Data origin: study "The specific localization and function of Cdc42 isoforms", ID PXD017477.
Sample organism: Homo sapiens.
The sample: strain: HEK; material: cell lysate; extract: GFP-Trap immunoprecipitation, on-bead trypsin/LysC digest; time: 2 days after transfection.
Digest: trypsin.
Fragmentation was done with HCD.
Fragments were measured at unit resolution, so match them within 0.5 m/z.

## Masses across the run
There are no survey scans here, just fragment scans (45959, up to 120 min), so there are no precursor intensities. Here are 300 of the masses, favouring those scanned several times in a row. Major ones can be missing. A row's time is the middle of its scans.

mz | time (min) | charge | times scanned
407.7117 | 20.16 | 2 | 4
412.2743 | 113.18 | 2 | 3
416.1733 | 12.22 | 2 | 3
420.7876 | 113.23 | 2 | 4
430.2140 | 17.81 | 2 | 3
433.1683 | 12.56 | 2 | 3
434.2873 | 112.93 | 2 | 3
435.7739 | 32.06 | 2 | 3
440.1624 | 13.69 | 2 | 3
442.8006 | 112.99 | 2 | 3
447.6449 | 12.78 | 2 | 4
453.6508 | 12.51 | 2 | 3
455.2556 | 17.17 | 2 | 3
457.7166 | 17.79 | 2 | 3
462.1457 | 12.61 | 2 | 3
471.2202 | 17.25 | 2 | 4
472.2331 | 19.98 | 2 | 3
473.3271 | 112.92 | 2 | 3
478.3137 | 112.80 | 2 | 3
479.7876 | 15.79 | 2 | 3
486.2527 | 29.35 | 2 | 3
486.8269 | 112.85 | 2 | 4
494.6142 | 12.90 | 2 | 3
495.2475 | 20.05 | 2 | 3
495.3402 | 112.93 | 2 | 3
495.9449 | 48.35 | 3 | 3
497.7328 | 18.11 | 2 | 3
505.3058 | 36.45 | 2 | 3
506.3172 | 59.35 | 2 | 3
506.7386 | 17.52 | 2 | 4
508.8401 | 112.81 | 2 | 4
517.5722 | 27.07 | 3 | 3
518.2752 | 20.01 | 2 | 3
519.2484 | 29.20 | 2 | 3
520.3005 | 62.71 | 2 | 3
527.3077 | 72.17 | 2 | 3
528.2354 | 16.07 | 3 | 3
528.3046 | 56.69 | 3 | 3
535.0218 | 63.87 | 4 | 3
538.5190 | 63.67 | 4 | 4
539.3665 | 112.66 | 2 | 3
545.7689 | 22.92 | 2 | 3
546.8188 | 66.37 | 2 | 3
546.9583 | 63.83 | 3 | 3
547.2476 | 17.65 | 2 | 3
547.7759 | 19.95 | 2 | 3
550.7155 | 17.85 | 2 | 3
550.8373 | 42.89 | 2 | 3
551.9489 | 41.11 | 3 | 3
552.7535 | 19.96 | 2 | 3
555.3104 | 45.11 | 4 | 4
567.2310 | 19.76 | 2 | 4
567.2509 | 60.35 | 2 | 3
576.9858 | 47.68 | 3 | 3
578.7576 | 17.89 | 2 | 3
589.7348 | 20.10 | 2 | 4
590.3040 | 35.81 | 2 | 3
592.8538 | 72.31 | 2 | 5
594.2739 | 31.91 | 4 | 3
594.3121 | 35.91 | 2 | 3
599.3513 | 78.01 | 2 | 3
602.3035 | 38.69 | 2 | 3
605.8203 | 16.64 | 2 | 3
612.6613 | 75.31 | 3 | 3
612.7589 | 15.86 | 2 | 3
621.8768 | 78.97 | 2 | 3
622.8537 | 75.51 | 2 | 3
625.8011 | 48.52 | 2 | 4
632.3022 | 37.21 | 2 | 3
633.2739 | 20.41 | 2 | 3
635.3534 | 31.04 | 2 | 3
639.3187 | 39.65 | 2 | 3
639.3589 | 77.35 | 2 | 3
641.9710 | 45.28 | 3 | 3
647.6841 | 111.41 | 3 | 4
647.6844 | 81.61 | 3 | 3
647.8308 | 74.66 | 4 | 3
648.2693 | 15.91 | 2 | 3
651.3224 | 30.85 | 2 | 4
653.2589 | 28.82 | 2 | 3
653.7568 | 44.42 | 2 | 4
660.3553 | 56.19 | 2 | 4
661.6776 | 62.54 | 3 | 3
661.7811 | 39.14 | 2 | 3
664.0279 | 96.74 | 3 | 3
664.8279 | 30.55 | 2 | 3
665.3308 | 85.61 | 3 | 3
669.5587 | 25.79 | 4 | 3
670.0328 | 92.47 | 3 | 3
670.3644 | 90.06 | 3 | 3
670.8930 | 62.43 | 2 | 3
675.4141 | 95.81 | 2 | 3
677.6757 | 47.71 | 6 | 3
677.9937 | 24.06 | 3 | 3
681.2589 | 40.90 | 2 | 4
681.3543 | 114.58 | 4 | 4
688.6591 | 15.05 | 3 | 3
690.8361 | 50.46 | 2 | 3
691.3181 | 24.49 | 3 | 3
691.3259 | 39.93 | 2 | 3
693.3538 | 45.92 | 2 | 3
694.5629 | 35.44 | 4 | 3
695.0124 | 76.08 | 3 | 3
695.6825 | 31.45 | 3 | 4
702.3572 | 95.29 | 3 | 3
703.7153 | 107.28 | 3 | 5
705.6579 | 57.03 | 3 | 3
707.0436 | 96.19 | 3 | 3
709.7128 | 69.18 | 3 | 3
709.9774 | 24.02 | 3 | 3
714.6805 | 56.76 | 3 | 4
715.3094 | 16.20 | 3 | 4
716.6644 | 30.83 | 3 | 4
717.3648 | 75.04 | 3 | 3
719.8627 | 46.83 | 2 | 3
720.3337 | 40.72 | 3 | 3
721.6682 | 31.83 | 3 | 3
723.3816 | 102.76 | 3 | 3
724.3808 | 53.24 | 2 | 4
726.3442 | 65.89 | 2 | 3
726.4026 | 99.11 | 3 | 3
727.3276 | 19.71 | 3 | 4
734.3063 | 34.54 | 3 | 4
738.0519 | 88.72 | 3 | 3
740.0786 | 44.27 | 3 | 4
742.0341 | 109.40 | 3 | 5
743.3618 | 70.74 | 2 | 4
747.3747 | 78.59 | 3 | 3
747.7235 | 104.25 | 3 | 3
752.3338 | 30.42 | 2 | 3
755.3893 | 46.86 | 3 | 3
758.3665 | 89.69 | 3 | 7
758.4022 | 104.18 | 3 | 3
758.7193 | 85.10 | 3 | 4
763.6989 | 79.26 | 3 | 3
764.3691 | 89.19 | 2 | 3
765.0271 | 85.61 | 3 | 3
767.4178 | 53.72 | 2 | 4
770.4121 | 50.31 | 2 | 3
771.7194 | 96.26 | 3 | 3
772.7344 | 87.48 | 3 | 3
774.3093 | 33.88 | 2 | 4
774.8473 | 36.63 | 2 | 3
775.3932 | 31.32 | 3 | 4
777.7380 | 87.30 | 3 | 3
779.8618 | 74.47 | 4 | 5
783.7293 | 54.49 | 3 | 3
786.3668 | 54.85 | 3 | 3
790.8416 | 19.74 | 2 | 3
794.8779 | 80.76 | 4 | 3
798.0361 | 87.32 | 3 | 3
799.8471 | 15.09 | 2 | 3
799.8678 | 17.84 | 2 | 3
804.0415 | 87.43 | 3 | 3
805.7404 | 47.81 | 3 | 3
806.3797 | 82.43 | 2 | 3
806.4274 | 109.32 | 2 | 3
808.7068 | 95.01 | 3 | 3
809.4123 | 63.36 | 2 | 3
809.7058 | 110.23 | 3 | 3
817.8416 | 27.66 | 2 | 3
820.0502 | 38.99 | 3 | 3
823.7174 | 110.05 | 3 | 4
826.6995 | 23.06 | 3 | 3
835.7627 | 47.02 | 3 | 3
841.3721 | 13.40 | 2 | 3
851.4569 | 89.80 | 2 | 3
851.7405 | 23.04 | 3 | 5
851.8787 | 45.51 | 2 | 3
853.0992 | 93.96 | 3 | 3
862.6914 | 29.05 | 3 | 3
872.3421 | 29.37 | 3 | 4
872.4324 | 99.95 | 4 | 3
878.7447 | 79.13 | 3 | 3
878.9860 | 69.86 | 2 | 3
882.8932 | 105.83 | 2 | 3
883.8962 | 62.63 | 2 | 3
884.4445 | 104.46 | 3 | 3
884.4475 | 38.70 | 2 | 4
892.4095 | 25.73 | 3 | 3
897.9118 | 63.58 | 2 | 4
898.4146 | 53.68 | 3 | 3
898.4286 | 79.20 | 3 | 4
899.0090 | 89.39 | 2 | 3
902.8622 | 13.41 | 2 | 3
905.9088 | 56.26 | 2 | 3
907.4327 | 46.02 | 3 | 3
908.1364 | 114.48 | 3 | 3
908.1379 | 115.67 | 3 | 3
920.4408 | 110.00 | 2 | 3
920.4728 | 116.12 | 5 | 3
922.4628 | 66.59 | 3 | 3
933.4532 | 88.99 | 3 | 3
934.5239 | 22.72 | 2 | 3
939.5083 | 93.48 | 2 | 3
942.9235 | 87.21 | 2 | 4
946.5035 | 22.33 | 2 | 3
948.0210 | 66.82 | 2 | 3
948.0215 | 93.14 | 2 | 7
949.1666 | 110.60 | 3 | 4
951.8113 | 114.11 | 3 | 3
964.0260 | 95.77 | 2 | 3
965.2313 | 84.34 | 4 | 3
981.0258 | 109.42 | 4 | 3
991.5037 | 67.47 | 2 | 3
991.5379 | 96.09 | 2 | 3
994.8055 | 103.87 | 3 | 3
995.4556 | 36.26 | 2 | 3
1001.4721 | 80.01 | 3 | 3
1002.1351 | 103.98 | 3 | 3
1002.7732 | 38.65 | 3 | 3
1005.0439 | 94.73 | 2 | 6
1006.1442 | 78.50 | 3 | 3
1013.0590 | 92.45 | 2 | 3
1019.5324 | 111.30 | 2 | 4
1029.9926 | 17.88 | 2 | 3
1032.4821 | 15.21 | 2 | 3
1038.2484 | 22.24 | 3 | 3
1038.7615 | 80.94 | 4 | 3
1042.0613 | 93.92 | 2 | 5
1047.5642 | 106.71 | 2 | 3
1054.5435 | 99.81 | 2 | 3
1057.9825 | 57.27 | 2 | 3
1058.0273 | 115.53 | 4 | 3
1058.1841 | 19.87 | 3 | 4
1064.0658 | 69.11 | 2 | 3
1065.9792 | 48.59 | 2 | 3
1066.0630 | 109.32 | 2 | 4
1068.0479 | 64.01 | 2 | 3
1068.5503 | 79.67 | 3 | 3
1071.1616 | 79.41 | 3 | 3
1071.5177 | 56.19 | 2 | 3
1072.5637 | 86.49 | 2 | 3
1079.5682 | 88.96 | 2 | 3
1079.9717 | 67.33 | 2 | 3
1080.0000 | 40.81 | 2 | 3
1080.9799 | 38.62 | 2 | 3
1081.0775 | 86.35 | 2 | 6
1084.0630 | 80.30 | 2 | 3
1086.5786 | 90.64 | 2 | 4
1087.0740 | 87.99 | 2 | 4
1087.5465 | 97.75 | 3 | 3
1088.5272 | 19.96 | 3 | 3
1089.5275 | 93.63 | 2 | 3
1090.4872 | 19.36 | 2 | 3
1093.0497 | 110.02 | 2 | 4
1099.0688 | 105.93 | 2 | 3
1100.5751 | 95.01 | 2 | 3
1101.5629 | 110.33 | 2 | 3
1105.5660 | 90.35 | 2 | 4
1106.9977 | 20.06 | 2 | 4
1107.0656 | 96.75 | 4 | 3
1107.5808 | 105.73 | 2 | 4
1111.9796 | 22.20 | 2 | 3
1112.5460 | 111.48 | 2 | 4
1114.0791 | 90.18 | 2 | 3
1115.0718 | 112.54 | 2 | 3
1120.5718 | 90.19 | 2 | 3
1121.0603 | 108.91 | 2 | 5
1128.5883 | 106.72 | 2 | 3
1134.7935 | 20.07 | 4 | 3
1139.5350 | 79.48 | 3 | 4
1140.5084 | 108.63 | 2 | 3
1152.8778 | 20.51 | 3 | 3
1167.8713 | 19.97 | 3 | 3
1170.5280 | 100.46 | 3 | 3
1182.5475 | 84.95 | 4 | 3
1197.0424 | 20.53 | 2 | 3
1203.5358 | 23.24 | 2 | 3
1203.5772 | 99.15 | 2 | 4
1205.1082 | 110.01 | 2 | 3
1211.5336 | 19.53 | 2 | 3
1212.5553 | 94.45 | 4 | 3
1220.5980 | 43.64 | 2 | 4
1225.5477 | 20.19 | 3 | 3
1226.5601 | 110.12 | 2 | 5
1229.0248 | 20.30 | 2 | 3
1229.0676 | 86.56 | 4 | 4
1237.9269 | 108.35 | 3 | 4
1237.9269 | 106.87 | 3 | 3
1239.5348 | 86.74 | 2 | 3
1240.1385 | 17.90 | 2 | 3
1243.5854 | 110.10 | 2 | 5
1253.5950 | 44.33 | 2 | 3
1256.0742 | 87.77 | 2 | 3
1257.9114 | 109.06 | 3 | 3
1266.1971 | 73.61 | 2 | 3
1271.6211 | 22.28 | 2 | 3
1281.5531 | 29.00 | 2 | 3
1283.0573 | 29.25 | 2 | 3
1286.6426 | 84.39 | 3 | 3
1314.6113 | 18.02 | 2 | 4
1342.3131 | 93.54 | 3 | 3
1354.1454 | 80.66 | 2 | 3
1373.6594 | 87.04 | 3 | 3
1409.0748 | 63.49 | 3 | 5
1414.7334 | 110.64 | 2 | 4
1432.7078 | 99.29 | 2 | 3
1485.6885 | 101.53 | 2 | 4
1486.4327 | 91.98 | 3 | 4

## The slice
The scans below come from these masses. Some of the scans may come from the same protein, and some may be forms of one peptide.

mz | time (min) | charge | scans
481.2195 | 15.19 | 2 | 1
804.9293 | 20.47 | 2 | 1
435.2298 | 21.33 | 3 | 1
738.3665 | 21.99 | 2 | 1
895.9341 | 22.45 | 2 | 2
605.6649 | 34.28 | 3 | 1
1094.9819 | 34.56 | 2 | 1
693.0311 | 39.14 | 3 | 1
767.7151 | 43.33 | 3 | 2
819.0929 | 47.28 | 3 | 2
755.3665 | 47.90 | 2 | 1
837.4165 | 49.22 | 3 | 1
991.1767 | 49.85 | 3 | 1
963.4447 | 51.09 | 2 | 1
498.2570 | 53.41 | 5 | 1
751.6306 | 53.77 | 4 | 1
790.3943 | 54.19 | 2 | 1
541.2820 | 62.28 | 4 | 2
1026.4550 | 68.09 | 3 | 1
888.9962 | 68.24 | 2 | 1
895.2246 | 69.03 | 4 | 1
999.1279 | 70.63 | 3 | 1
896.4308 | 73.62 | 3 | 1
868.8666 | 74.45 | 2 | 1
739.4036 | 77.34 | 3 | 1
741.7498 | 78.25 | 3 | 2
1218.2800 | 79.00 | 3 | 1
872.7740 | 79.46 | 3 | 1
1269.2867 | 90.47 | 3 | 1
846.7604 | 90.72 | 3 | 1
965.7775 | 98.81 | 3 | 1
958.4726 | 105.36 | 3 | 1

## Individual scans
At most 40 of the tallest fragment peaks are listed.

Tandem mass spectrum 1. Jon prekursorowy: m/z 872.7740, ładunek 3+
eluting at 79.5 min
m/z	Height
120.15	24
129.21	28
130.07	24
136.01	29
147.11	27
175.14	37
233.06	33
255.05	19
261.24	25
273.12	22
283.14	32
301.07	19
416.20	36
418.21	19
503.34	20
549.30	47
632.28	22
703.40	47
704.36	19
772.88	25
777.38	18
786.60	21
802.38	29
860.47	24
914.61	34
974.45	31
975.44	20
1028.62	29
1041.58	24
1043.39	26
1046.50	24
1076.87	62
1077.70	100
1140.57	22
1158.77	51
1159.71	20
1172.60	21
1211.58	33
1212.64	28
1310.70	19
Call: GGSVYPDICTISLVAVSDVNKHADR
Chance of being right: 90%
Protein: Protein arginine N-methyltransferase 3 (PRMT3, O60678)
What each peak is:
immonium Y 136.01
y1 175.14
y2-NH3 or a4 273.12
b4-H2O 283.14
b4 301.07
b14 2+ 703.40
y21 3+ 772.88
y17 2+ 914.61
y19 2+ 1028.62
y9 1041.58
y20 2+ 1076.87
y10 1140.57
y21 2+ 1158.77
y11 1211.58
y11 iso1 1212.64
y12 1310.70

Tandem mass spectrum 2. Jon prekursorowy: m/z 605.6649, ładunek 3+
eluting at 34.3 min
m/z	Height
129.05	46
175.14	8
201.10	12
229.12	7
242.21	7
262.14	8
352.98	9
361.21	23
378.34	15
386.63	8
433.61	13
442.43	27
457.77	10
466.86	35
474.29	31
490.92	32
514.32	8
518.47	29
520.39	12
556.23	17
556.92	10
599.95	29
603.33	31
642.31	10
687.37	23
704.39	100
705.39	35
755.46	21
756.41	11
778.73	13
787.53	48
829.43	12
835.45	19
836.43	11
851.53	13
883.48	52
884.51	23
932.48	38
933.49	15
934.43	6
Call: LKERLDQPMTEIVSR
Chance of being right: 99%
Protein: Ubiquitin-like modifier-activating enzyme 1 (UBA1, P22314)
What each peak is:
y1 175.14
b2 242.21
y2 262.14
y6 2+ 352.98
y3 361.21
b6 2+ 378.34
b7 2+ 442.43
y8-H2O 2+ 457.77
y8 2+ 466.86
y4 474.29
b8 2+ 490.92
b9 2+ 556.23
prec-H2O 3+ 599.95
y5 603.33
y6-NH3 687.37
y6 704.39
y6 iso1 705.39
b6 755.46
b6 iso1 756.41
y13 2+ 787.53
y7 835.45
y7 iso1 836.43
y14 2+ 851.53
b7 883.48
b7 iso1 884.51
y8 932.48
y8 iso1 933.49

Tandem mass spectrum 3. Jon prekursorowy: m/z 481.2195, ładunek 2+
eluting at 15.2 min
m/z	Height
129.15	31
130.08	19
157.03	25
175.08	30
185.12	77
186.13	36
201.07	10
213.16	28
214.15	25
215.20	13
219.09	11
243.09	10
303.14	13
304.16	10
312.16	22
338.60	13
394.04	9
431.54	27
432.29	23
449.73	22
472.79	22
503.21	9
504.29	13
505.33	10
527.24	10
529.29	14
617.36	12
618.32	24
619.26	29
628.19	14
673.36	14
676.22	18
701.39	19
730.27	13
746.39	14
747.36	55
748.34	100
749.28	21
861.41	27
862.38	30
Call: VGEFCHNR
Chance of being right: 90%
Protein: Ubiquitin-like modifier-activating enzyme 1 (UBA1, P22314)
What each peak is:
a2 129.15
b2 157.03
y1 175.08
y5 2+ 338.60
y4 529.29
b6 673.36
y5 676.22
y7 862.38

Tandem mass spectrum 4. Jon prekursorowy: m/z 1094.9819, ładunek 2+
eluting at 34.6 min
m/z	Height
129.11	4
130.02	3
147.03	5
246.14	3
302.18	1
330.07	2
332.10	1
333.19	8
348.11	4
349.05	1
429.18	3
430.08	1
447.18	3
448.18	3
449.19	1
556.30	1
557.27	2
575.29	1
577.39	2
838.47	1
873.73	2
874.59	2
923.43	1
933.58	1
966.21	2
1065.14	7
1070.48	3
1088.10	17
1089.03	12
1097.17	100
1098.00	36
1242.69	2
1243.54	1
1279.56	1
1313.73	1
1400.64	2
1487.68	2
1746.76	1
Call: no reliable match

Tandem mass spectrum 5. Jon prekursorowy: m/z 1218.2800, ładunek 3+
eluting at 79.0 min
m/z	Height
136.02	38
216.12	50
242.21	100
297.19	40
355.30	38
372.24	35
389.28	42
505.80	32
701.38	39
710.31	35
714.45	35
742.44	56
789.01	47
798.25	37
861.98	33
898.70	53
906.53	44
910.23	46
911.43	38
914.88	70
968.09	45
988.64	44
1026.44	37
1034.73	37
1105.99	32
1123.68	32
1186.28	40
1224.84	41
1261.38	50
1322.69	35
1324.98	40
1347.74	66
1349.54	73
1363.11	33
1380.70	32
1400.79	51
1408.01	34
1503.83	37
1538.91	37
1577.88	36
Call: IQLQQQQQQSCQHLGLLTPVGVGEQLSEGDYAR isolated at M+1
Chance of being right: 90%
Protein: Ankyrin repeat domain-containing protein 17 (ANKRD17, O75179)
What each peak is:
immonium Y 136.02
b2 242.21
b3 355.30
y6 710.31
y15 2+ 789.01
y8 910.23
y21 2+ 1105.99
b9 1123.68
y11 1224.84
y13 1380.70

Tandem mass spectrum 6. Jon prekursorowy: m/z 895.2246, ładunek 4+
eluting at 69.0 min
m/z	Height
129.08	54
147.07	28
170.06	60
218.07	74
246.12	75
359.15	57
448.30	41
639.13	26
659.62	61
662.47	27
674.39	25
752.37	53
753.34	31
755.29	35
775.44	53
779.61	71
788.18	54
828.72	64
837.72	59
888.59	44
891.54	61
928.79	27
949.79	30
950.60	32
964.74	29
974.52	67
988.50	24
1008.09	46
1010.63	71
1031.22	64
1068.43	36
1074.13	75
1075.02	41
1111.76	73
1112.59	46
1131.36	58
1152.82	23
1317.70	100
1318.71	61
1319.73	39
Call: NMLEAVHTIHQHGIVHSDLKPANFLIVDGMLK
Chance of being right: 90%
Protein: Dual specificity protein kinase TTK (TTK, P33981)
What each peak is:
y1-H2O 129.08
y1 147.07
a2 218.07
b2 246.12
b3 359.15
y4 448.30
y6 662.47
b18 3+ 674.39
y7 775.44
y15 2+ 837.72
y8 888.59
y25 3+ 928.79
y17 2+ 949.79
y26 3+ 974.52
b18 2+ 1010.63
y28 3+ 1031.22
y29 3+ 1074.13
y30 3+ 1111.76
b20 2+ 1131.36
y21 2+ 1152.82
y12 1317.70
y12 iso1 1318.71

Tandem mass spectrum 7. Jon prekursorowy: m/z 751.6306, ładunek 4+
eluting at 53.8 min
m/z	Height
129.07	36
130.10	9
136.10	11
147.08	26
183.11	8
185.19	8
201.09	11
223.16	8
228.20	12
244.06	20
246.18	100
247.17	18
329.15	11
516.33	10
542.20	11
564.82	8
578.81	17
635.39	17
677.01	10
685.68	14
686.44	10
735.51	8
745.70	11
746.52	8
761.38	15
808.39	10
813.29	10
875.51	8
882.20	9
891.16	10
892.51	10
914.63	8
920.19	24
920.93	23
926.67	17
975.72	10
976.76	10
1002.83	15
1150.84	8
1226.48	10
Call: GADINAPDKHHITPLLSAVYEGHVSC[+31.9898]VK
Chance of being right: 35%
Protein: Myotrophin (MTPN, P58546), if the peptide is right
What each peak is:
b2 129.07
immonium Y 136.10
y1 147.08
y2-H2O 228.20
b3 244.06
y2 246.18
a4 329.15
b6 542.20
b11 2+ 578.81
b12 2+ 635.39
y7 761.38
y15-H2O 2+ 808.39
b23 3+ 813.29
b17 2+ 891.16
y25 3+ 920.93
b18 2+ 926.67
b22 2+ 1150.84

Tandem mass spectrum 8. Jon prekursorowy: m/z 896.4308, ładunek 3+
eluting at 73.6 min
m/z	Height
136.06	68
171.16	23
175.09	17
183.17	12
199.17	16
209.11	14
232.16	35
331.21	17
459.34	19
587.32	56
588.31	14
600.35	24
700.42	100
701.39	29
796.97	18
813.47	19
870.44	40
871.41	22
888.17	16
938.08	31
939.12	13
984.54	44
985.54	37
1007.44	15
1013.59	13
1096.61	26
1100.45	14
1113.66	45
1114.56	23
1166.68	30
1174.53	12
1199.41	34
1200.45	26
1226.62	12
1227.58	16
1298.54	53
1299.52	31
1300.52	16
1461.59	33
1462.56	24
Call: VVNDDCTHEADVYIENGIIQQVGR
Chance of being right: 90%
Protein: Dihydropyrimidinase-related protein 5 (DPYSL5, Q9BPU6)
What each peak is:
immonium Y 136.06
a2 171.16
y1 175.09
b2 199.17
y2 232.16
y3 331.21
y4 459.34
y5 587.32
y5 iso1 588.31
b11 2+ 600.35
y6 700.42
y6 iso1 701.39
y7 813.47
y8 870.44
y8 iso1 871.41
b17 2+ 938.08
y9 984.54
y10-NH3 1096.61
y10 1113.66
y10 iso1 1114.56
b11 1199.41
b11 iso1 1200.45
y11 1226.62
b12 1298.54
b12 iso1 1299.52
b13 1461.59
b13 iso1 1462.56

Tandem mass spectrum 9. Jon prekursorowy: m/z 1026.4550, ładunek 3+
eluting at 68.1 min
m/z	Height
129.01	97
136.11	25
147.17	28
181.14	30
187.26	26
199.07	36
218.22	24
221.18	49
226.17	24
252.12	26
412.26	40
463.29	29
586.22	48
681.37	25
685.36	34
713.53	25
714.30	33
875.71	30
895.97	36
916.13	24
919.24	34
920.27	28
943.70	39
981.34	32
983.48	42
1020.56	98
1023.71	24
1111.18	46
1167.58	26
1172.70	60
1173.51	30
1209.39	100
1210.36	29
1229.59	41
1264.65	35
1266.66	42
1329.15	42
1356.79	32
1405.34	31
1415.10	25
Call: EYKEAIHDMNFSNEDMIREFDNMAK
Chance of being right: 90%
Protein: Transcription elongation factor A protein-like 4 (TCEAL4, Q96EI5)
What each peak is:
y1-H2O 129.01
immonium Y 136.11
y1 147.17
y2 218.22
y4 463.29
y11 2+ 685.36
y16 2+ 981.34
y24 3+ 983.48
prec-H2O 3+ 1020.56
y19 2+ 1172.70
y21 2+ 1264.65
y22 2+ 1329.15

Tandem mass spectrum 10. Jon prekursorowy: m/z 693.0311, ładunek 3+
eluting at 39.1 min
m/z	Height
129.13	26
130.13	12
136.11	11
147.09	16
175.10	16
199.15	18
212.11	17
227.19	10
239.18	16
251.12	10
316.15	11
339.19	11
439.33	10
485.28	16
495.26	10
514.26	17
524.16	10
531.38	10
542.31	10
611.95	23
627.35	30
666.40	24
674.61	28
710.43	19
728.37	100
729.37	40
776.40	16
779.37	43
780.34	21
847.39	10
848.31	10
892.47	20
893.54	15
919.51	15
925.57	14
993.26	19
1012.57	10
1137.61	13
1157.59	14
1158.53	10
Call: RDLELTPNSGTLCGSLSGKK isolated at M+1
Chance of being right: 90%
Protein: MAGUK p55 subfamily member 2 (MPP2, Q14168)
What each peak is:
a1 or y1-H2O 129.13
y1 147.09
b4 514.26
b10 2+ 542.31
b5 627.35
b6-H2O 710.43
b6 728.37
y8 779.37
y8 iso1 780.34
y9 892.47
y12 1137.61

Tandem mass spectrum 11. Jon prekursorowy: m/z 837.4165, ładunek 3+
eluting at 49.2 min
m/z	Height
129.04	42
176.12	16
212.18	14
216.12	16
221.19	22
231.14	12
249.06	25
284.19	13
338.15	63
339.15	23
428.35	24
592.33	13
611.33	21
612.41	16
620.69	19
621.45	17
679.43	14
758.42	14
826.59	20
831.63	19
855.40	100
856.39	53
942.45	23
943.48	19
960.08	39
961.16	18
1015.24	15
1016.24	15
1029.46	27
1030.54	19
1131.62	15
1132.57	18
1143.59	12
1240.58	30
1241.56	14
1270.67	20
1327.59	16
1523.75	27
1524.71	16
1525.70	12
Call: FTSQQGPIKPVSPNSSPFGTDYR
Chance of being right: 99%
Protein: CTTNBP2 N-terminal-like protein (CTTNBP2NL, Q9P2B4)
What each peak is:
a2 221.19
b2-H2O 231.14
b2 249.06
y2 338.15
y7 2+ 428.35
b5 or b11 2+ 592.33
y5 611.33
y11 2+ 620.69
y6 758.42
y15 2+ 826.59
prec-H2O 3+ 831.63
y7 855.40
y7 iso1 856.39
y8 942.45
y18 2+ 960.08
y19-H2O 2+ 1015.24
y9 1029.46
y9 iso1 1030.54
y21 2+ 1131.62
y10 1143.59
y11 1240.58
y11 iso1 1241.56
b12 1270.67
y12 1327.59
y14 1523.75
y14 iso1 1524.71

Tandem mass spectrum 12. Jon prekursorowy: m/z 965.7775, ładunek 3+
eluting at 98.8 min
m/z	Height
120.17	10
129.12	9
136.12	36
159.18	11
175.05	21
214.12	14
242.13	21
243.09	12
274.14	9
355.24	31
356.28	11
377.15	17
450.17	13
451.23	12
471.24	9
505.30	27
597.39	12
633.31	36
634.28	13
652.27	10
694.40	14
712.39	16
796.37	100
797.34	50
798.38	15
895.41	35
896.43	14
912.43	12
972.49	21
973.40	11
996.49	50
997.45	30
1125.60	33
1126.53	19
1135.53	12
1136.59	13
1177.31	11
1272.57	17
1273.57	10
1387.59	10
Call: QLIIEDPYYGNDSDFETVYQQCVR
Chance of being right: 90%
Protein: Low molecular weight phosphotyrosine protein phosphatase (ACP1, P24666)
What each peak is:
immonium F 120.17
immonium Y 136.12
y1 175.05
a2 214.12
b2 242.13
y2 274.14
b3 355.24
y3 377.15
y4 505.30
b5 597.39
y5 633.31
y5 iso1 634.28
b6-H2O or y11 2+ 694.40
b6 712.39
y6 796.37
y6 iso1 797.34
y7 895.41
y7 iso1 896.43
b8 972.49
b8 iso1 973.40
y8 996.49
y8 iso1 997.45
y9 1125.60
y9 iso1 1126.53
b9 1135.53
y10 1272.57
y10 iso1 1273.57
y11 1387.59

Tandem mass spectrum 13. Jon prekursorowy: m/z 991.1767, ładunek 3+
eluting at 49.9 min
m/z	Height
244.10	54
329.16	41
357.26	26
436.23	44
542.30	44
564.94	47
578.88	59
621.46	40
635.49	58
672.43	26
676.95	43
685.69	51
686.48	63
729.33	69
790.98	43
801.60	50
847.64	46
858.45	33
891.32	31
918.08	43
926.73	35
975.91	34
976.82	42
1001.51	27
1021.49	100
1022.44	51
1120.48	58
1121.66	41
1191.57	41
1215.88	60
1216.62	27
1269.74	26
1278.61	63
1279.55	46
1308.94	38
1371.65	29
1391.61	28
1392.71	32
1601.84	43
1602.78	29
Call: GADINAPDKHHITPLLSAVYEGHVSCVK
Chance of being right: 90%
Protein: Myotrophin (MTPN, P58546)
What each peak is:
b3 244.10
b4 357.26
y4 436.23
b6 542.30
b11 2+ 578.88
b12 2+ 635.49
y6 672.43
y7 729.33
b15 2+ 790.98
y15 2+ 801.60
b16 2+ 847.64
y8 858.45
b17 2+ 891.32
b18 2+ 926.73
b19 2+ 975.91
b10-H2O 1001.51
y9 1021.49
y9 iso1 1022.44
y10 1120.48
y10 iso1 1121.66
y11 1191.57
y22 2+ 1215.88
b12 1269.74
y12 1278.61
y12 iso1 1279.55
y13 1391.61
y15 1601.84
y15 iso1 1602.78

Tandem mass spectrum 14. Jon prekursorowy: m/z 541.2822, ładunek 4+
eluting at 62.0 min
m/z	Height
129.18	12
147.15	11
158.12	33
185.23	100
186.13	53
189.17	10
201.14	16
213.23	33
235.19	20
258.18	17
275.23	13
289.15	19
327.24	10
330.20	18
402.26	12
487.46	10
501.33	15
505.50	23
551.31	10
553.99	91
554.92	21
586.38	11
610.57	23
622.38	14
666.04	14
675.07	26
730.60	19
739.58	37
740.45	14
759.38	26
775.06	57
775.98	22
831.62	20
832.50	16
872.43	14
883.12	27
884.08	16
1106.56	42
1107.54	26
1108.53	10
Call: LVNACLAEELPHIHAFEQK
Chance of being right: 90%
Protein: BolA-like protein 2 (BOLA2, Q9H3K6)
What each peak is:
y1 147.15
a2 185.23
b2 213.23
y2-NH3 258.18
y2 275.23
b3 327.24
b5 501.33
y8 2+ 505.50
y4 551.31
y9 2+ 553.99
a6 586.38
y10 2+ 610.57
y5 622.38
y11-H2O 2+ 666.04
y11 2+ 675.07
y12-H2O 2+ 730.60
y12 2+ 739.58
y6 759.38
y13 2+ 775.06
y14 2+ 831.62
y7 872.43
y15 2+ 883.12
y9 1106.56
y9 iso1 1107.54

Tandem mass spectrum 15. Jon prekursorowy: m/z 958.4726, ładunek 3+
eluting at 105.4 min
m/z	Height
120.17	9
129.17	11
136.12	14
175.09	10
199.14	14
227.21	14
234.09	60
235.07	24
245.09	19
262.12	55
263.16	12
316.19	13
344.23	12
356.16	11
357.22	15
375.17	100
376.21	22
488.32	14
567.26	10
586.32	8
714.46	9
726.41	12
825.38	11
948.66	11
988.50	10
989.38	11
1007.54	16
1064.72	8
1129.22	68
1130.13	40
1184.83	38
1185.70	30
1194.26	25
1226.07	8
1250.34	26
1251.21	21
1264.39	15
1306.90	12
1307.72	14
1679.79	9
Call: NFLIEPFVPHSQAEEFYVCIYATR
Chance of being right: 90%
Protein: ATP-citrate synthase (ACLY, P53396)
What each peak is:
immonium F 120.17
immonium Y 136.12
y1 175.09
a2 234.09
b2-NH3 245.09
b2 262.12
b3-H2O 357.22
b3 375.17
b3 iso1 376.21
b4 488.32
b6 714.46
y6 726.41
y7 825.38
y16-H2O 2+ 948.66
y8 988.50
y19 2+ 1129.22
y20-H2O 2+ 1184.83
y21 2+ 1250.34
b21 2+ or y10 1264.39
y22 2+ 1306.90
y14 1679.79

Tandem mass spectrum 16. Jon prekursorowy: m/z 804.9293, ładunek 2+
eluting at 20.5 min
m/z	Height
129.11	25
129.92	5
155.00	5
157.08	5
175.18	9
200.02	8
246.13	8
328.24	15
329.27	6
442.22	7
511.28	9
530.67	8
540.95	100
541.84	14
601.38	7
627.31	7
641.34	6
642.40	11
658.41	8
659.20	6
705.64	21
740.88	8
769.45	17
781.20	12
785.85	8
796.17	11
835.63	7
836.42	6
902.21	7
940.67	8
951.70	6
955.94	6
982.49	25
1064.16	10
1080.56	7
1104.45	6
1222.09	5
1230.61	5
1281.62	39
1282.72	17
Call: KAKPAMPQDSVPSPR
Chance of being right: 90%
Protein: ATP-citrate synthase (ACLY, P53396)
What each peak is:
y1-H2O 157.08
y1 175.18
b2 200.02
b3 328.24
b6 627.31
y12 2+ 641.34
y6 642.40
y13 2+ 705.64
y14 2+ 740.88
prec-H2O 2+ 796.17
y9 982.49
y12 1281.62
y12 iso1 1282.72

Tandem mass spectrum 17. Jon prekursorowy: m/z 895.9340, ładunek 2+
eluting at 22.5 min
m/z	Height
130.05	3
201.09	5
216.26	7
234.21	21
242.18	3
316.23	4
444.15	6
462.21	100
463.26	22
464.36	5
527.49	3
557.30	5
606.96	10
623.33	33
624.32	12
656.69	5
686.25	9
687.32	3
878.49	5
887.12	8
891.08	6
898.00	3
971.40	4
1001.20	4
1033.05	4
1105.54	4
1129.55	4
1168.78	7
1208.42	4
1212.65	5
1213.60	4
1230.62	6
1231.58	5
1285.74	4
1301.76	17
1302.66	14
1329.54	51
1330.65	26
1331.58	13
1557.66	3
Call: RAAEEEPSTSATVPMSK
Chance of being right: 90%
Protein: RING-type E3 ubiquitin-protein ligase PPIL2 (PPIL2, Q13356)
What each peak is:
y1-NH3 130.05
y2-H2O 216.26
y2 234.21
y4-H2O 444.15
y4 462.21
y4 iso1 463.26
b5 557.30
b12-H2O 2+ 606.96
b6 686.25
b6 iso1 687.32
prec-H2O 2+ 887.12
b9 971.40
y11 1105.54
b11 1129.55
b12-H2O 1212.65
b12 1230.62
b12 iso1 1231.58
a13 1301.76
b13 1329.54
b13 iso1 1330.65
b15 1557.66

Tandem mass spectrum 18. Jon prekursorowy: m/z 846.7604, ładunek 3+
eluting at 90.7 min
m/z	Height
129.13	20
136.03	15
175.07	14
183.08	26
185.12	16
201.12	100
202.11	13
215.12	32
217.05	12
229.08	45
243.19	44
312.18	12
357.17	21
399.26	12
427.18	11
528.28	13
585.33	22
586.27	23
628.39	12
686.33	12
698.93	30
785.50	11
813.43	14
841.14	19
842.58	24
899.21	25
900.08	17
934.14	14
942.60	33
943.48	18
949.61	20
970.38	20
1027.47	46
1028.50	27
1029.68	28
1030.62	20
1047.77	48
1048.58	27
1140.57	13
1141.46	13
Call: DITDPLSLNTCTDEGHVVLASPLK
Chance of being right: 90%
Protein: 7SK snRNA methylphosphate capping enzyme (MEPCE, Q7L2J0)
What each peak is:
y1-H2O 129.13
a2 201.12
b2 229.08
y2-NH3 243.19
b3-H2O 312.18
y3 357.17
b4-H2O or y4-NH3 427.18
y6 628.39
b13-H2O 2+ 686.33
y20 3+ 698.93
y15 2+ 785.50
prec-H2O 3+ 841.14
y16 2+ 842.58
y17 2+ 899.21
y18 2+ 942.60
y20 2+ 1047.77

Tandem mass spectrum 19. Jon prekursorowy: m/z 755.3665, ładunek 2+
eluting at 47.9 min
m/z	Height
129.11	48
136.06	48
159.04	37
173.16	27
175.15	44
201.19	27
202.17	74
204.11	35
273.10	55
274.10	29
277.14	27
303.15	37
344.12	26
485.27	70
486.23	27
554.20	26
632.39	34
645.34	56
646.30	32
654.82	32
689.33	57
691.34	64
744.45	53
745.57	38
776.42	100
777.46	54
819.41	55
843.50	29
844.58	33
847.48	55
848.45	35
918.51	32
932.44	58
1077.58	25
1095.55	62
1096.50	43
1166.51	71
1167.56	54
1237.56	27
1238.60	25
Call: SNAAAYLQHLCYR
Chance of being right: 90%
Protein: Catenin delta-1 (CTNND1, O60716)
What each peak is:
immonium Y 136.06
y1 175.15
b2 202.17
b3 273.10
b4 344.12
y4 554.20
y11 2+ 654.82
y5 or b7 691.34
y6 819.41
y7 932.44
y8-H2O 1077.58
y8 1095.55
y8 iso1 1096.50
y9 1166.51
y9 iso1 1167.56
y10 1237.56
y10 iso1 1238.60

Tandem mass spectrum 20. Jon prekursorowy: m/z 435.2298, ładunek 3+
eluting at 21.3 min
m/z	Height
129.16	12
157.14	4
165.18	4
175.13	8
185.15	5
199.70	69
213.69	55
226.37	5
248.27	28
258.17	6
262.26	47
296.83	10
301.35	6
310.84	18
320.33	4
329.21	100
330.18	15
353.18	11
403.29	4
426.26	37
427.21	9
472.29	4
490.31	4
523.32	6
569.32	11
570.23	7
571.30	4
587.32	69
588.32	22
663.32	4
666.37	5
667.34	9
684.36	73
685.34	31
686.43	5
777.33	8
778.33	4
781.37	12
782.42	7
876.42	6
Call: QPAGPASATPPGPR
Chance of being right: 99%
Protein: Proline-rich protein 22 (PRR22, Q8IZ63)
What each peak is:
y1-H2O 157.14
y3 2+ 165.18
y1 175.13
y4 2+ 213.69
y5 2+ 262.26
y3 329.21
y4 426.26
y5 523.32
b8-NH3 663.32
b9 781.37

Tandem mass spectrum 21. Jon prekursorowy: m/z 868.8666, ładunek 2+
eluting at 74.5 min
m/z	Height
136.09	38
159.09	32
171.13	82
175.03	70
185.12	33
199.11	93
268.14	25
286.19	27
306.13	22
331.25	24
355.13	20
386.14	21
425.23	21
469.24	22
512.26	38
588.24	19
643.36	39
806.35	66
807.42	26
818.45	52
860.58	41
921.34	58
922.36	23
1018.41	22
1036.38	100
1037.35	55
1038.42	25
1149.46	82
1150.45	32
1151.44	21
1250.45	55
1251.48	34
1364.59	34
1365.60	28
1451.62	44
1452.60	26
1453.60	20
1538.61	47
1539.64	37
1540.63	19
Call: TPSSNTLDDYMSCFR
Chance of being right: 90%
Protein: Dual specificity protein kinase TTK (TTK, P33981)
What each peak is:
immonium Y 136.09
a2 171.13
y1 175.03
b2 199.11
b3-H2O 268.14
b3 286.19
b4-H2O 355.13
y3 425.23
b5-H2O 469.24
y4 512.26
b6 588.24
y5 643.36
y6 806.35
y6 iso1 807.42
y14 2+ 818.45
y7 921.34
y7 iso1 922.36
y8-H2O 1018.41
y8 1036.38
y8 iso1 1037.35
y9 1149.46
y9 iso1 1150.45
y10 1250.45
y10 iso1 1251.48
y11 1364.59
y11 iso1 1365.60
y12 1451.62
y12 iso1 1452.60
y13 1538.61
y13 iso1 1539.64

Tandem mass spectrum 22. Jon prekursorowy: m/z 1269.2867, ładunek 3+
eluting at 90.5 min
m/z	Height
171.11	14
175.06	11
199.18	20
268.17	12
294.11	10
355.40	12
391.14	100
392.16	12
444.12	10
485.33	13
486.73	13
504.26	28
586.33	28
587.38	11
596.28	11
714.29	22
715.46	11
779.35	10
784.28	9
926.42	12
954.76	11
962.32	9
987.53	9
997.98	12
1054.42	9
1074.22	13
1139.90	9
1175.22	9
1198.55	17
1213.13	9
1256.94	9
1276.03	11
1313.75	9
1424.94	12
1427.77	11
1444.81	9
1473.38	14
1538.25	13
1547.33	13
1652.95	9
Call: THSQAASLTTAEDLASSCSSNTVVANGKDVELLLPTSS isolated at M+1
Chance of being right: 55%
Protein: CTTNBP2 N-terminal-like protein (CTTNBP2NL, Q9P2B4), if the peptide is right
What each peak is:
y2-H2O 175.06
y3 294.11
y4 391.14
y4 iso1 392.16
y5 504.26
b6 596.28
b14 2+ 714.29
b8-NH3 779.35
b12 1198.55
b13 1313.75
b31 2+ 1538.25

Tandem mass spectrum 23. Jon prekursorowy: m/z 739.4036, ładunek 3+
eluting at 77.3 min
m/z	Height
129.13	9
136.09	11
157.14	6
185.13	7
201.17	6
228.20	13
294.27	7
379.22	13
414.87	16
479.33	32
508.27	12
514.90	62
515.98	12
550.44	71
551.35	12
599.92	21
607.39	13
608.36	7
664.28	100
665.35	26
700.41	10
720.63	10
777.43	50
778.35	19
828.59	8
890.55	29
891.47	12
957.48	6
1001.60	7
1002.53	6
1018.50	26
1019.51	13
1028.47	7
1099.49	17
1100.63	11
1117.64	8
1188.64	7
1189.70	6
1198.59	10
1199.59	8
Call: HIHQALQEAAVQLLGVEGRF
Chance of being right: 99%
Protein: Phenylalanine--tRNA ligase, mitochondrial (FARS2, O95363)
What each peak is:
b5 2+ 294.27
y3 379.22
b7 2+ 414.87
b8 2+ 479.33
y4 508.27
b9 2+ 514.90
b10 2+ 550.44
b11 2+ 599.92
y5 607.39
y5 iso1 608.36
y6 664.28
y6 iso1 665.35
b6 700.41
b13 2+ 720.63
y7 777.43
y7 iso1 778.35
b7 828.59
y8 890.55
y8 iso1 891.47
b8 957.48
y9-NH3 1001.60
y9 1018.50
y9 iso1 1019.51
b9 1028.47
b10 1099.49
b10 iso1 1100.63
y10 1117.64
y11 1188.64
y11 iso1 1189.70
b11 1198.59
b11 iso1 1199.59

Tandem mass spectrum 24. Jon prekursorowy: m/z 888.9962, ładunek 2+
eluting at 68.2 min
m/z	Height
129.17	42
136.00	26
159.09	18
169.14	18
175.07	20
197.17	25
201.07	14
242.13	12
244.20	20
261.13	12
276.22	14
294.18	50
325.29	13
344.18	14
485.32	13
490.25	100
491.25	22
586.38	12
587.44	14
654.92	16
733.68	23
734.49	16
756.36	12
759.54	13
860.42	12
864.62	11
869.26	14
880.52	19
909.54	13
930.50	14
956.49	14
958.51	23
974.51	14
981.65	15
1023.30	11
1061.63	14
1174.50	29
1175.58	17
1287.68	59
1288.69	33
Call: FYWGHKEILIPVFK
Chance of being right: 90%
Protein: ATP-citrate synthase (ACLY, P53396)
What each peak is:
y1-H2O 129.17
immonium Y 136.00
immonium W 159.09
y2-H2O 276.22
y2 294.18
y4 490.25
y4 iso1 491.25
y5-NH3 586.38
y8 958.51
b8 1061.63
b9 1174.50
b9 iso1 1175.58
b10 1287.68
b10 iso1 1288.69

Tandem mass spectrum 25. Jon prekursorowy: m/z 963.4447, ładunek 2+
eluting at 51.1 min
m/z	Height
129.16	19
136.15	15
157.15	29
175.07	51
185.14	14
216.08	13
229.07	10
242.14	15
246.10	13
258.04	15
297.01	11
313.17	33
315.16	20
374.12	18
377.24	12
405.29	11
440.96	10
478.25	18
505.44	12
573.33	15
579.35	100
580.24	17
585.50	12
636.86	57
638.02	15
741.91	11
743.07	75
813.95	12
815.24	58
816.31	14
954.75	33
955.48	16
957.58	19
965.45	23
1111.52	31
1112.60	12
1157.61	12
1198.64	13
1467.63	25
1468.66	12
Call: AIQEPDDARDYFQMAR
Chance of being right: 99%
Protein: Dual specificity protein kinase TTK (TTK, P33981)
What each peak is:
immonium Y 136.15
a2 157.15
y1 175.07
b2 185.14
y2-NH3 229.07
y2 246.10
b3 313.17
y3 377.24
y9 2+ 579.35
y10 2+ 636.86
y12 2+ 743.07
y6 815.24
y6 iso1 816.31
prec-H2O 2+ 954.75
b10 1111.52
b10 iso1 1112.60
y9 1157.61
y12-NH3 1467.63
y12-NH3 iso1 1468.66

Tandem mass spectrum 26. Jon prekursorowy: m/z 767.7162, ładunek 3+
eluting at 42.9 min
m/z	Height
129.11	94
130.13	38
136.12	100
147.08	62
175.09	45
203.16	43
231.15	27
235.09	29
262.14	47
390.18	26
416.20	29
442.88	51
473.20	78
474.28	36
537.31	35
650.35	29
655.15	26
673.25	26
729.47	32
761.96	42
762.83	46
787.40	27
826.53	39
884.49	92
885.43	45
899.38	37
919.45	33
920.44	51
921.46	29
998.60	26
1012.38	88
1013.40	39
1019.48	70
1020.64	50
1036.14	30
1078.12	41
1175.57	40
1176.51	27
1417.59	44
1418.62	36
Call: TESYRDFIYQNPHIFKDK
Chance of being right: 99%
Protein: Protein arginine N-methyltransferase 3 (PRMT3, O60678)
What each peak is:
y1-H2O 129.11
immonium Y 136.12
y1 147.08
a2 203.16
b2 231.15
y2 262.14
y3 390.18
y7 2+ 442.88
y4 537.31
y5 650.35
prec-H2O 3+ 761.96
y6 787.40
b13 2+ 826.53
y7 884.49
y7 iso1 885.43
b7 899.38
y8 998.60
b8 1012.38
b8 iso1 1013.40
y16 2+ 1036.14
b17 2+ 1078.12
b9 1175.57
b9 iso1 1176.51
b11 1417.59
b11 iso1 1418.62

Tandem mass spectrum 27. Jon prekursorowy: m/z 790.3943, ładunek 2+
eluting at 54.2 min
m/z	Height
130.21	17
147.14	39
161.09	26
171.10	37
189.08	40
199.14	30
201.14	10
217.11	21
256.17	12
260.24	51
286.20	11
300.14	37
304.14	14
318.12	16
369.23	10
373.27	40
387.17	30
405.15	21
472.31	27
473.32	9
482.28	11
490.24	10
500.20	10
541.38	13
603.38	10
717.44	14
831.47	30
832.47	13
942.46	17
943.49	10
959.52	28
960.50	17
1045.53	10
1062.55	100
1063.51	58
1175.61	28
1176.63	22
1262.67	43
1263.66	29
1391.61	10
Call: TSESLCQNNMVILK
Chance of being right: 90%
Protein: Exportin-1 (XPO1, O14980)
What each peak is:
y1 147.14
a2 161.09
b2-H2O 171.10
b2 189.08
y2 260.24
b3-H2O 300.14
b3 318.12
y3 373.27
b4-H2O 387.17
b4 405.15
y4 472.31
y4 iso1 473.32
a5 490.24
b5-H2O 500.20
y5 603.38
y6 717.44
y7 831.47
y7 iso1 832.47
y8-NH3 942.46
y8-NH3 iso1 943.49
y8 959.52
y8 iso1 960.50
y9-NH3 1045.53
y9 1062.55
y9 iso1 1063.51
y10 1175.61
y10 iso1 1176.63
y11 1262.67
y11 iso1 1263.66
y12 1391.61

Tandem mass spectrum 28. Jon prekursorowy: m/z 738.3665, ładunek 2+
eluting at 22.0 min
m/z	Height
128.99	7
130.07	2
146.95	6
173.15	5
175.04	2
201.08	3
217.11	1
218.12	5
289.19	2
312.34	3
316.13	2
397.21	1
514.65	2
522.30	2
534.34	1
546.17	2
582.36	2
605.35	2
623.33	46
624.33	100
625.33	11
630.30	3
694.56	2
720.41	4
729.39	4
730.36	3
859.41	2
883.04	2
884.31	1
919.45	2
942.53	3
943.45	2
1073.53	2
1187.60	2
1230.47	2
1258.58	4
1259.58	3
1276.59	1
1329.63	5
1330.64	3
Call: TVENLRNDMNAAK
Chance of being right: 90%
Protein: Leucine-rich repeat-containing protein 1 (LRRC1, Q9BTT6)
What each peak is:
y1-H2O 128.99
a2 173.15
y2 218.12
y3 289.19
b3-H2O 312.34
y5 534.34
prec-H2O 2+ 729.39
b8 942.53
b8 iso1 943.45
b9 1073.53
b10 1187.60
b12 1329.63
b12 iso1 1330.64

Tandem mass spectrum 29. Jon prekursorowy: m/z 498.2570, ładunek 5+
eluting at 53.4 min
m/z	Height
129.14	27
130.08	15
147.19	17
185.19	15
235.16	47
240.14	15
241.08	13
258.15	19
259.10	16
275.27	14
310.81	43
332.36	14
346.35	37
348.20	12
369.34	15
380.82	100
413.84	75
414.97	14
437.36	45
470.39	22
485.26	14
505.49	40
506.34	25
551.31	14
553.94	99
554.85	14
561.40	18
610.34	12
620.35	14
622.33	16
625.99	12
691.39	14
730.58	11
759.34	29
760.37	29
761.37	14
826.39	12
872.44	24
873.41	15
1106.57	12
Call: HRLVNAC[+31.9898]LAEELPHIHAFEQK
Chance of being right: 40%
Protein: BolA-like protein 2 (BOLA2, Q9H3K6), if the peptide is right
What each peak is:
y1-H2O 129.14
y1 147.19
y2-NH3 258.15
y2 275.27
b5 2+ 310.81
b6 2+ 346.35
b10 3+ 380.82
b7 2+ 413.84
b8 2+ 470.39
y8 2+ 505.49
y4 551.31
y9 2+ 553.94
b10-H2O 2+ 561.40
y10 2+ 610.34
b5 620.35
y5 622.33
b11-H2O 2+ 625.99
b6 or b12 2+ 691.39
y6 759.34
b7 826.39
y7 872.44
y7 iso1 873.41
y9 1106.57

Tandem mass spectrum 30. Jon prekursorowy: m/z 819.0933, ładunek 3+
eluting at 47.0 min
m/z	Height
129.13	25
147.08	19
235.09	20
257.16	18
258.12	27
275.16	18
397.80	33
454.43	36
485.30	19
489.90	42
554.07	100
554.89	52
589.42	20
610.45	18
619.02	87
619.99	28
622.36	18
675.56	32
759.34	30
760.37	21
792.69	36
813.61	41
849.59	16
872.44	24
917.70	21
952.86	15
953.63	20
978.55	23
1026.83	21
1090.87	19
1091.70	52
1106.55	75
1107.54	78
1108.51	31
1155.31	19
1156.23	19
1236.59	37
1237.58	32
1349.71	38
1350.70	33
Compared with scan 14, this peptide measures about 293.16 Da heavier. Recurring here: that scan's y1, y2, y5, y6, y7, y9 and y10 2+.
Call: HRLVNACLAEELPHIHAFEQK
Chance of being right: 90%
Protein: BolA-like protein 2 (BOLA2, Q9H3K6)
What each peak is:
y1-H2O or y2-H2O 2+ 129.13
y1 147.08
y2-H2O 257.16
y2-NH3 258.12
y2 275.16
b7 2+ 397.80
b8 2+ 454.43
b9 2+ 489.90
b10 2+ or y9 2+ 554.07
y10 2+ 610.45
b11 2+ 619.02
y5 622.36
b12 2+ 675.56
y6 759.34
b14 2+ 792.69
y7 872.44
b16 2+ 917.70
b17 2+ 952.86
b9 978.55
b18 2+ 1026.83
b19 2+ 1090.87
y9 1106.55
b10 1107.54
b10 iso1 1108.51
b20 2+ 1155.31
b11 1236.59
b11 iso1 1237.58
b12 1349.71
b12 iso1 1350.70

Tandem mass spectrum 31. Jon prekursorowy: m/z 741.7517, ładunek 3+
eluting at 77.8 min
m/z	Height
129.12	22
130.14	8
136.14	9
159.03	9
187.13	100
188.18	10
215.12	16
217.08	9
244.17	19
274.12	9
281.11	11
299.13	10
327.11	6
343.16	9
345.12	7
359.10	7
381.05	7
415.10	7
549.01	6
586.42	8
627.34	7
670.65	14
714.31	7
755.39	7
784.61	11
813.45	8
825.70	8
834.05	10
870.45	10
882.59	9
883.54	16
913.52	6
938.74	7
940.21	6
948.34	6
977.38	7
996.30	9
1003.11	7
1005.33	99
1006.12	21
Call: TIGGDLVEKVDLIDKFVHPK
Chance of being right: 99%
Protein: Phenylalanine--tRNA ligase, mitochondrial (FARS2, O95363)
What each peak is:
y1-H2O 129.12
a2 187.13
b2 215.12
y2 244.17
y3 381.05
y9 2+ 549.01
y5 627.34
y18 3+ 670.65
y6 755.39
y13 2+ 784.61
y14 2+ 834.05
y7 870.45
b9 913.52
y16 2+ 948.34
y18 2+ 1005.33

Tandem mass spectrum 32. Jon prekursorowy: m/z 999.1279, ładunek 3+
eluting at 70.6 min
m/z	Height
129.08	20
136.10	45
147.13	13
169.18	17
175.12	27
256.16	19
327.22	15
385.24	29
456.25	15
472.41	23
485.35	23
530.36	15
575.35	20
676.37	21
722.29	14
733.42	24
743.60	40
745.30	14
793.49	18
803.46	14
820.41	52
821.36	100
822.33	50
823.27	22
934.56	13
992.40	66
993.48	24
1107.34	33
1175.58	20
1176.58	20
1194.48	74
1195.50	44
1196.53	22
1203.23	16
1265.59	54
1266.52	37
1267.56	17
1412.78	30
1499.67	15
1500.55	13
Call: KYSDVEVPASVTGYSFASDGDSGTCSPLR
Chance of being right: 90%
Protein: Alpha-adducin (ADD1, P35611)
What each peak is:
immonium Y 136.10
y1 175.12
y3 385.24
y4 472.41
y5 575.35
y6 676.37
b6 722.29
y7 733.42
a7 793.49
b7-H2O or y8-NH3 803.46
y8 820.41
b7 821.36
b7 iso1 822.33
y10 992.40
y10 iso1 993.48
y11 1107.34
b11 1175.58
y12 1194.48
y12 iso1 1195.50
y13 1265.59
y13 iso1 1266.52
y14 1412.78
y15 1499.67
y15 iso1 1500.55

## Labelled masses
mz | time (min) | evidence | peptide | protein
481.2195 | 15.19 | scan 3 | VGEFCHNR | UBA1
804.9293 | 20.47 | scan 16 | KAKPAMPQDSVPSPR | ACLY
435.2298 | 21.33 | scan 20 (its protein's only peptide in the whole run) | QPAGPASATPPGPR | PRR22 (rests on one peptide)
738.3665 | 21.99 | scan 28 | TVENLRNDMNAAK | LRRC1
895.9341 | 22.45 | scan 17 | RAAEEEPSTSATVPMSK | PPIL2
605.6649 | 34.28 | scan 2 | LKERLDQPMTEIVSR | UBA1
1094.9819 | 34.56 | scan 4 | not assigned | -
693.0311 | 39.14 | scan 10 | RDLELTPNSGTLCGSLSGKK isolated at M+1 | MPP2
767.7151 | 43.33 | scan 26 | TESYRDFIYQNPHIFKDK | PRMT3
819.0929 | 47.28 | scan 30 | HRLVNACLAEELPHIHAFEQK | BOLA2
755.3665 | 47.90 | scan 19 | SNAAAYLQHLCYR | CTNND1
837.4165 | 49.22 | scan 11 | FTSQQGPIKPVSPNSSPFGTDYR | CTTNBP2NL
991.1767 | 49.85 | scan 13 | GADINAPDKHHITPLLSAVYEGHVSCVK | MTPN
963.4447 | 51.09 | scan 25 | AIQEPDDARDYFQMAR | TTK
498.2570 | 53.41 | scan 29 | HRLVNAC[+31.9898]LAEELPHIHAFEQK (only a guess) | BOLA2, if the peptide is right
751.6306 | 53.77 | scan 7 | GADINAPDKHHITPLLSAVYEGHVSC[+31.9898]VK (only a guess) | MTPN, if the peptide is right
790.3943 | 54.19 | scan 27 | TSESLCQNNMVILK | XPO1
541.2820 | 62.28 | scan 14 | LVNACLAEELPHIHAFEQK | BOLA2
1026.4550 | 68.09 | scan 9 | EYKEAIHDMNFSNEDMIREFDNMAK | TCEAL4
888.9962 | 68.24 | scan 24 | FYWGHKEILIPVFK | ACLY
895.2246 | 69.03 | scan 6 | NMLEAVHTIHQHGIVHSDLKPANFLIVDGMLK | TTK
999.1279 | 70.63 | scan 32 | KYSDVEVPASVTGYSFASDGDSGTCSPLR | ADD1
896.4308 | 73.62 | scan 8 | VVNDDCTHEADVYIENGIIQQVGR | DPYSL5
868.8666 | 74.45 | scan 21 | TPSSNTLDDYMSCFR | TTK
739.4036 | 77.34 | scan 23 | HIHQALQEAAVQLLGVEGRF | FARS2
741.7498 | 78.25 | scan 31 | TIGGDLVEKVDLIDKFVHPK | FARS2
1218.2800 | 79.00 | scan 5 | IQLQQQQQQSCQHLGLLTPVGVGEQLSEGDYAR isolated at M+1 | ANKRD17
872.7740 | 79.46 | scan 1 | GGSVYPDICTISLVAVSDVNKHADR | PRMT3
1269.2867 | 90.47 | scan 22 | THSQAASLTTAEDLASSCSSNTVVANGKDVELLLPTSS isolated at M+1 (uncertain) | CTTNBP2NL, if the peptide is right
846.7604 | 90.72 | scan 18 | DITDPLSLNTCTDEGHVVLASPLK | MEPCE
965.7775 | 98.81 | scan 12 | QLIIEDPYYGNDSDFETVYQQCVR | ACP1
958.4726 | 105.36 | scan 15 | NFLIEPFVPHSQAEEFYVCIYATR | ACLY

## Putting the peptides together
- Scans 1 and 26: 2 peptides of Protein arginine N-methyltransferase 3 (PRMT3, O60678). These scans cover residues 240-257 and 355-379 of its 531 residues.
- Scans 2 and 3: 2 peptides of Ubiquitin-like modifier-activating enzyme 1 (UBA1, P22314). These scans cover residues 175-182 and 1007-1021 of its 1058 residues.
- Scans 6, 21 and 25: 3 peptides of Dual specificity protein kinase TTK (TTK, P33981). These scans cover residues 121-136, 453-467 and 630-661 of its 857 residues.
- Scans 14 and 30: 2 peptides of BolA-like protein 2 (BOLA2, Q9H3K6). These scans cover residues 53-73 of its 86 residues. Scan 29 may belong here too.
- Scans 15, 16 and 24: 3 peptides of ATP-citrate synthase (ACLY, P53396). These scans cover residues 104-127, 469-483 and 541-554 of its 1101 residues.
- Scans 23 and 31: 2 peptides of Phenylalanine--tRNA ligase, mitochondrial (FARS2, O95363). These scans cover residues 387-406 and 432-451 of its 451 residues.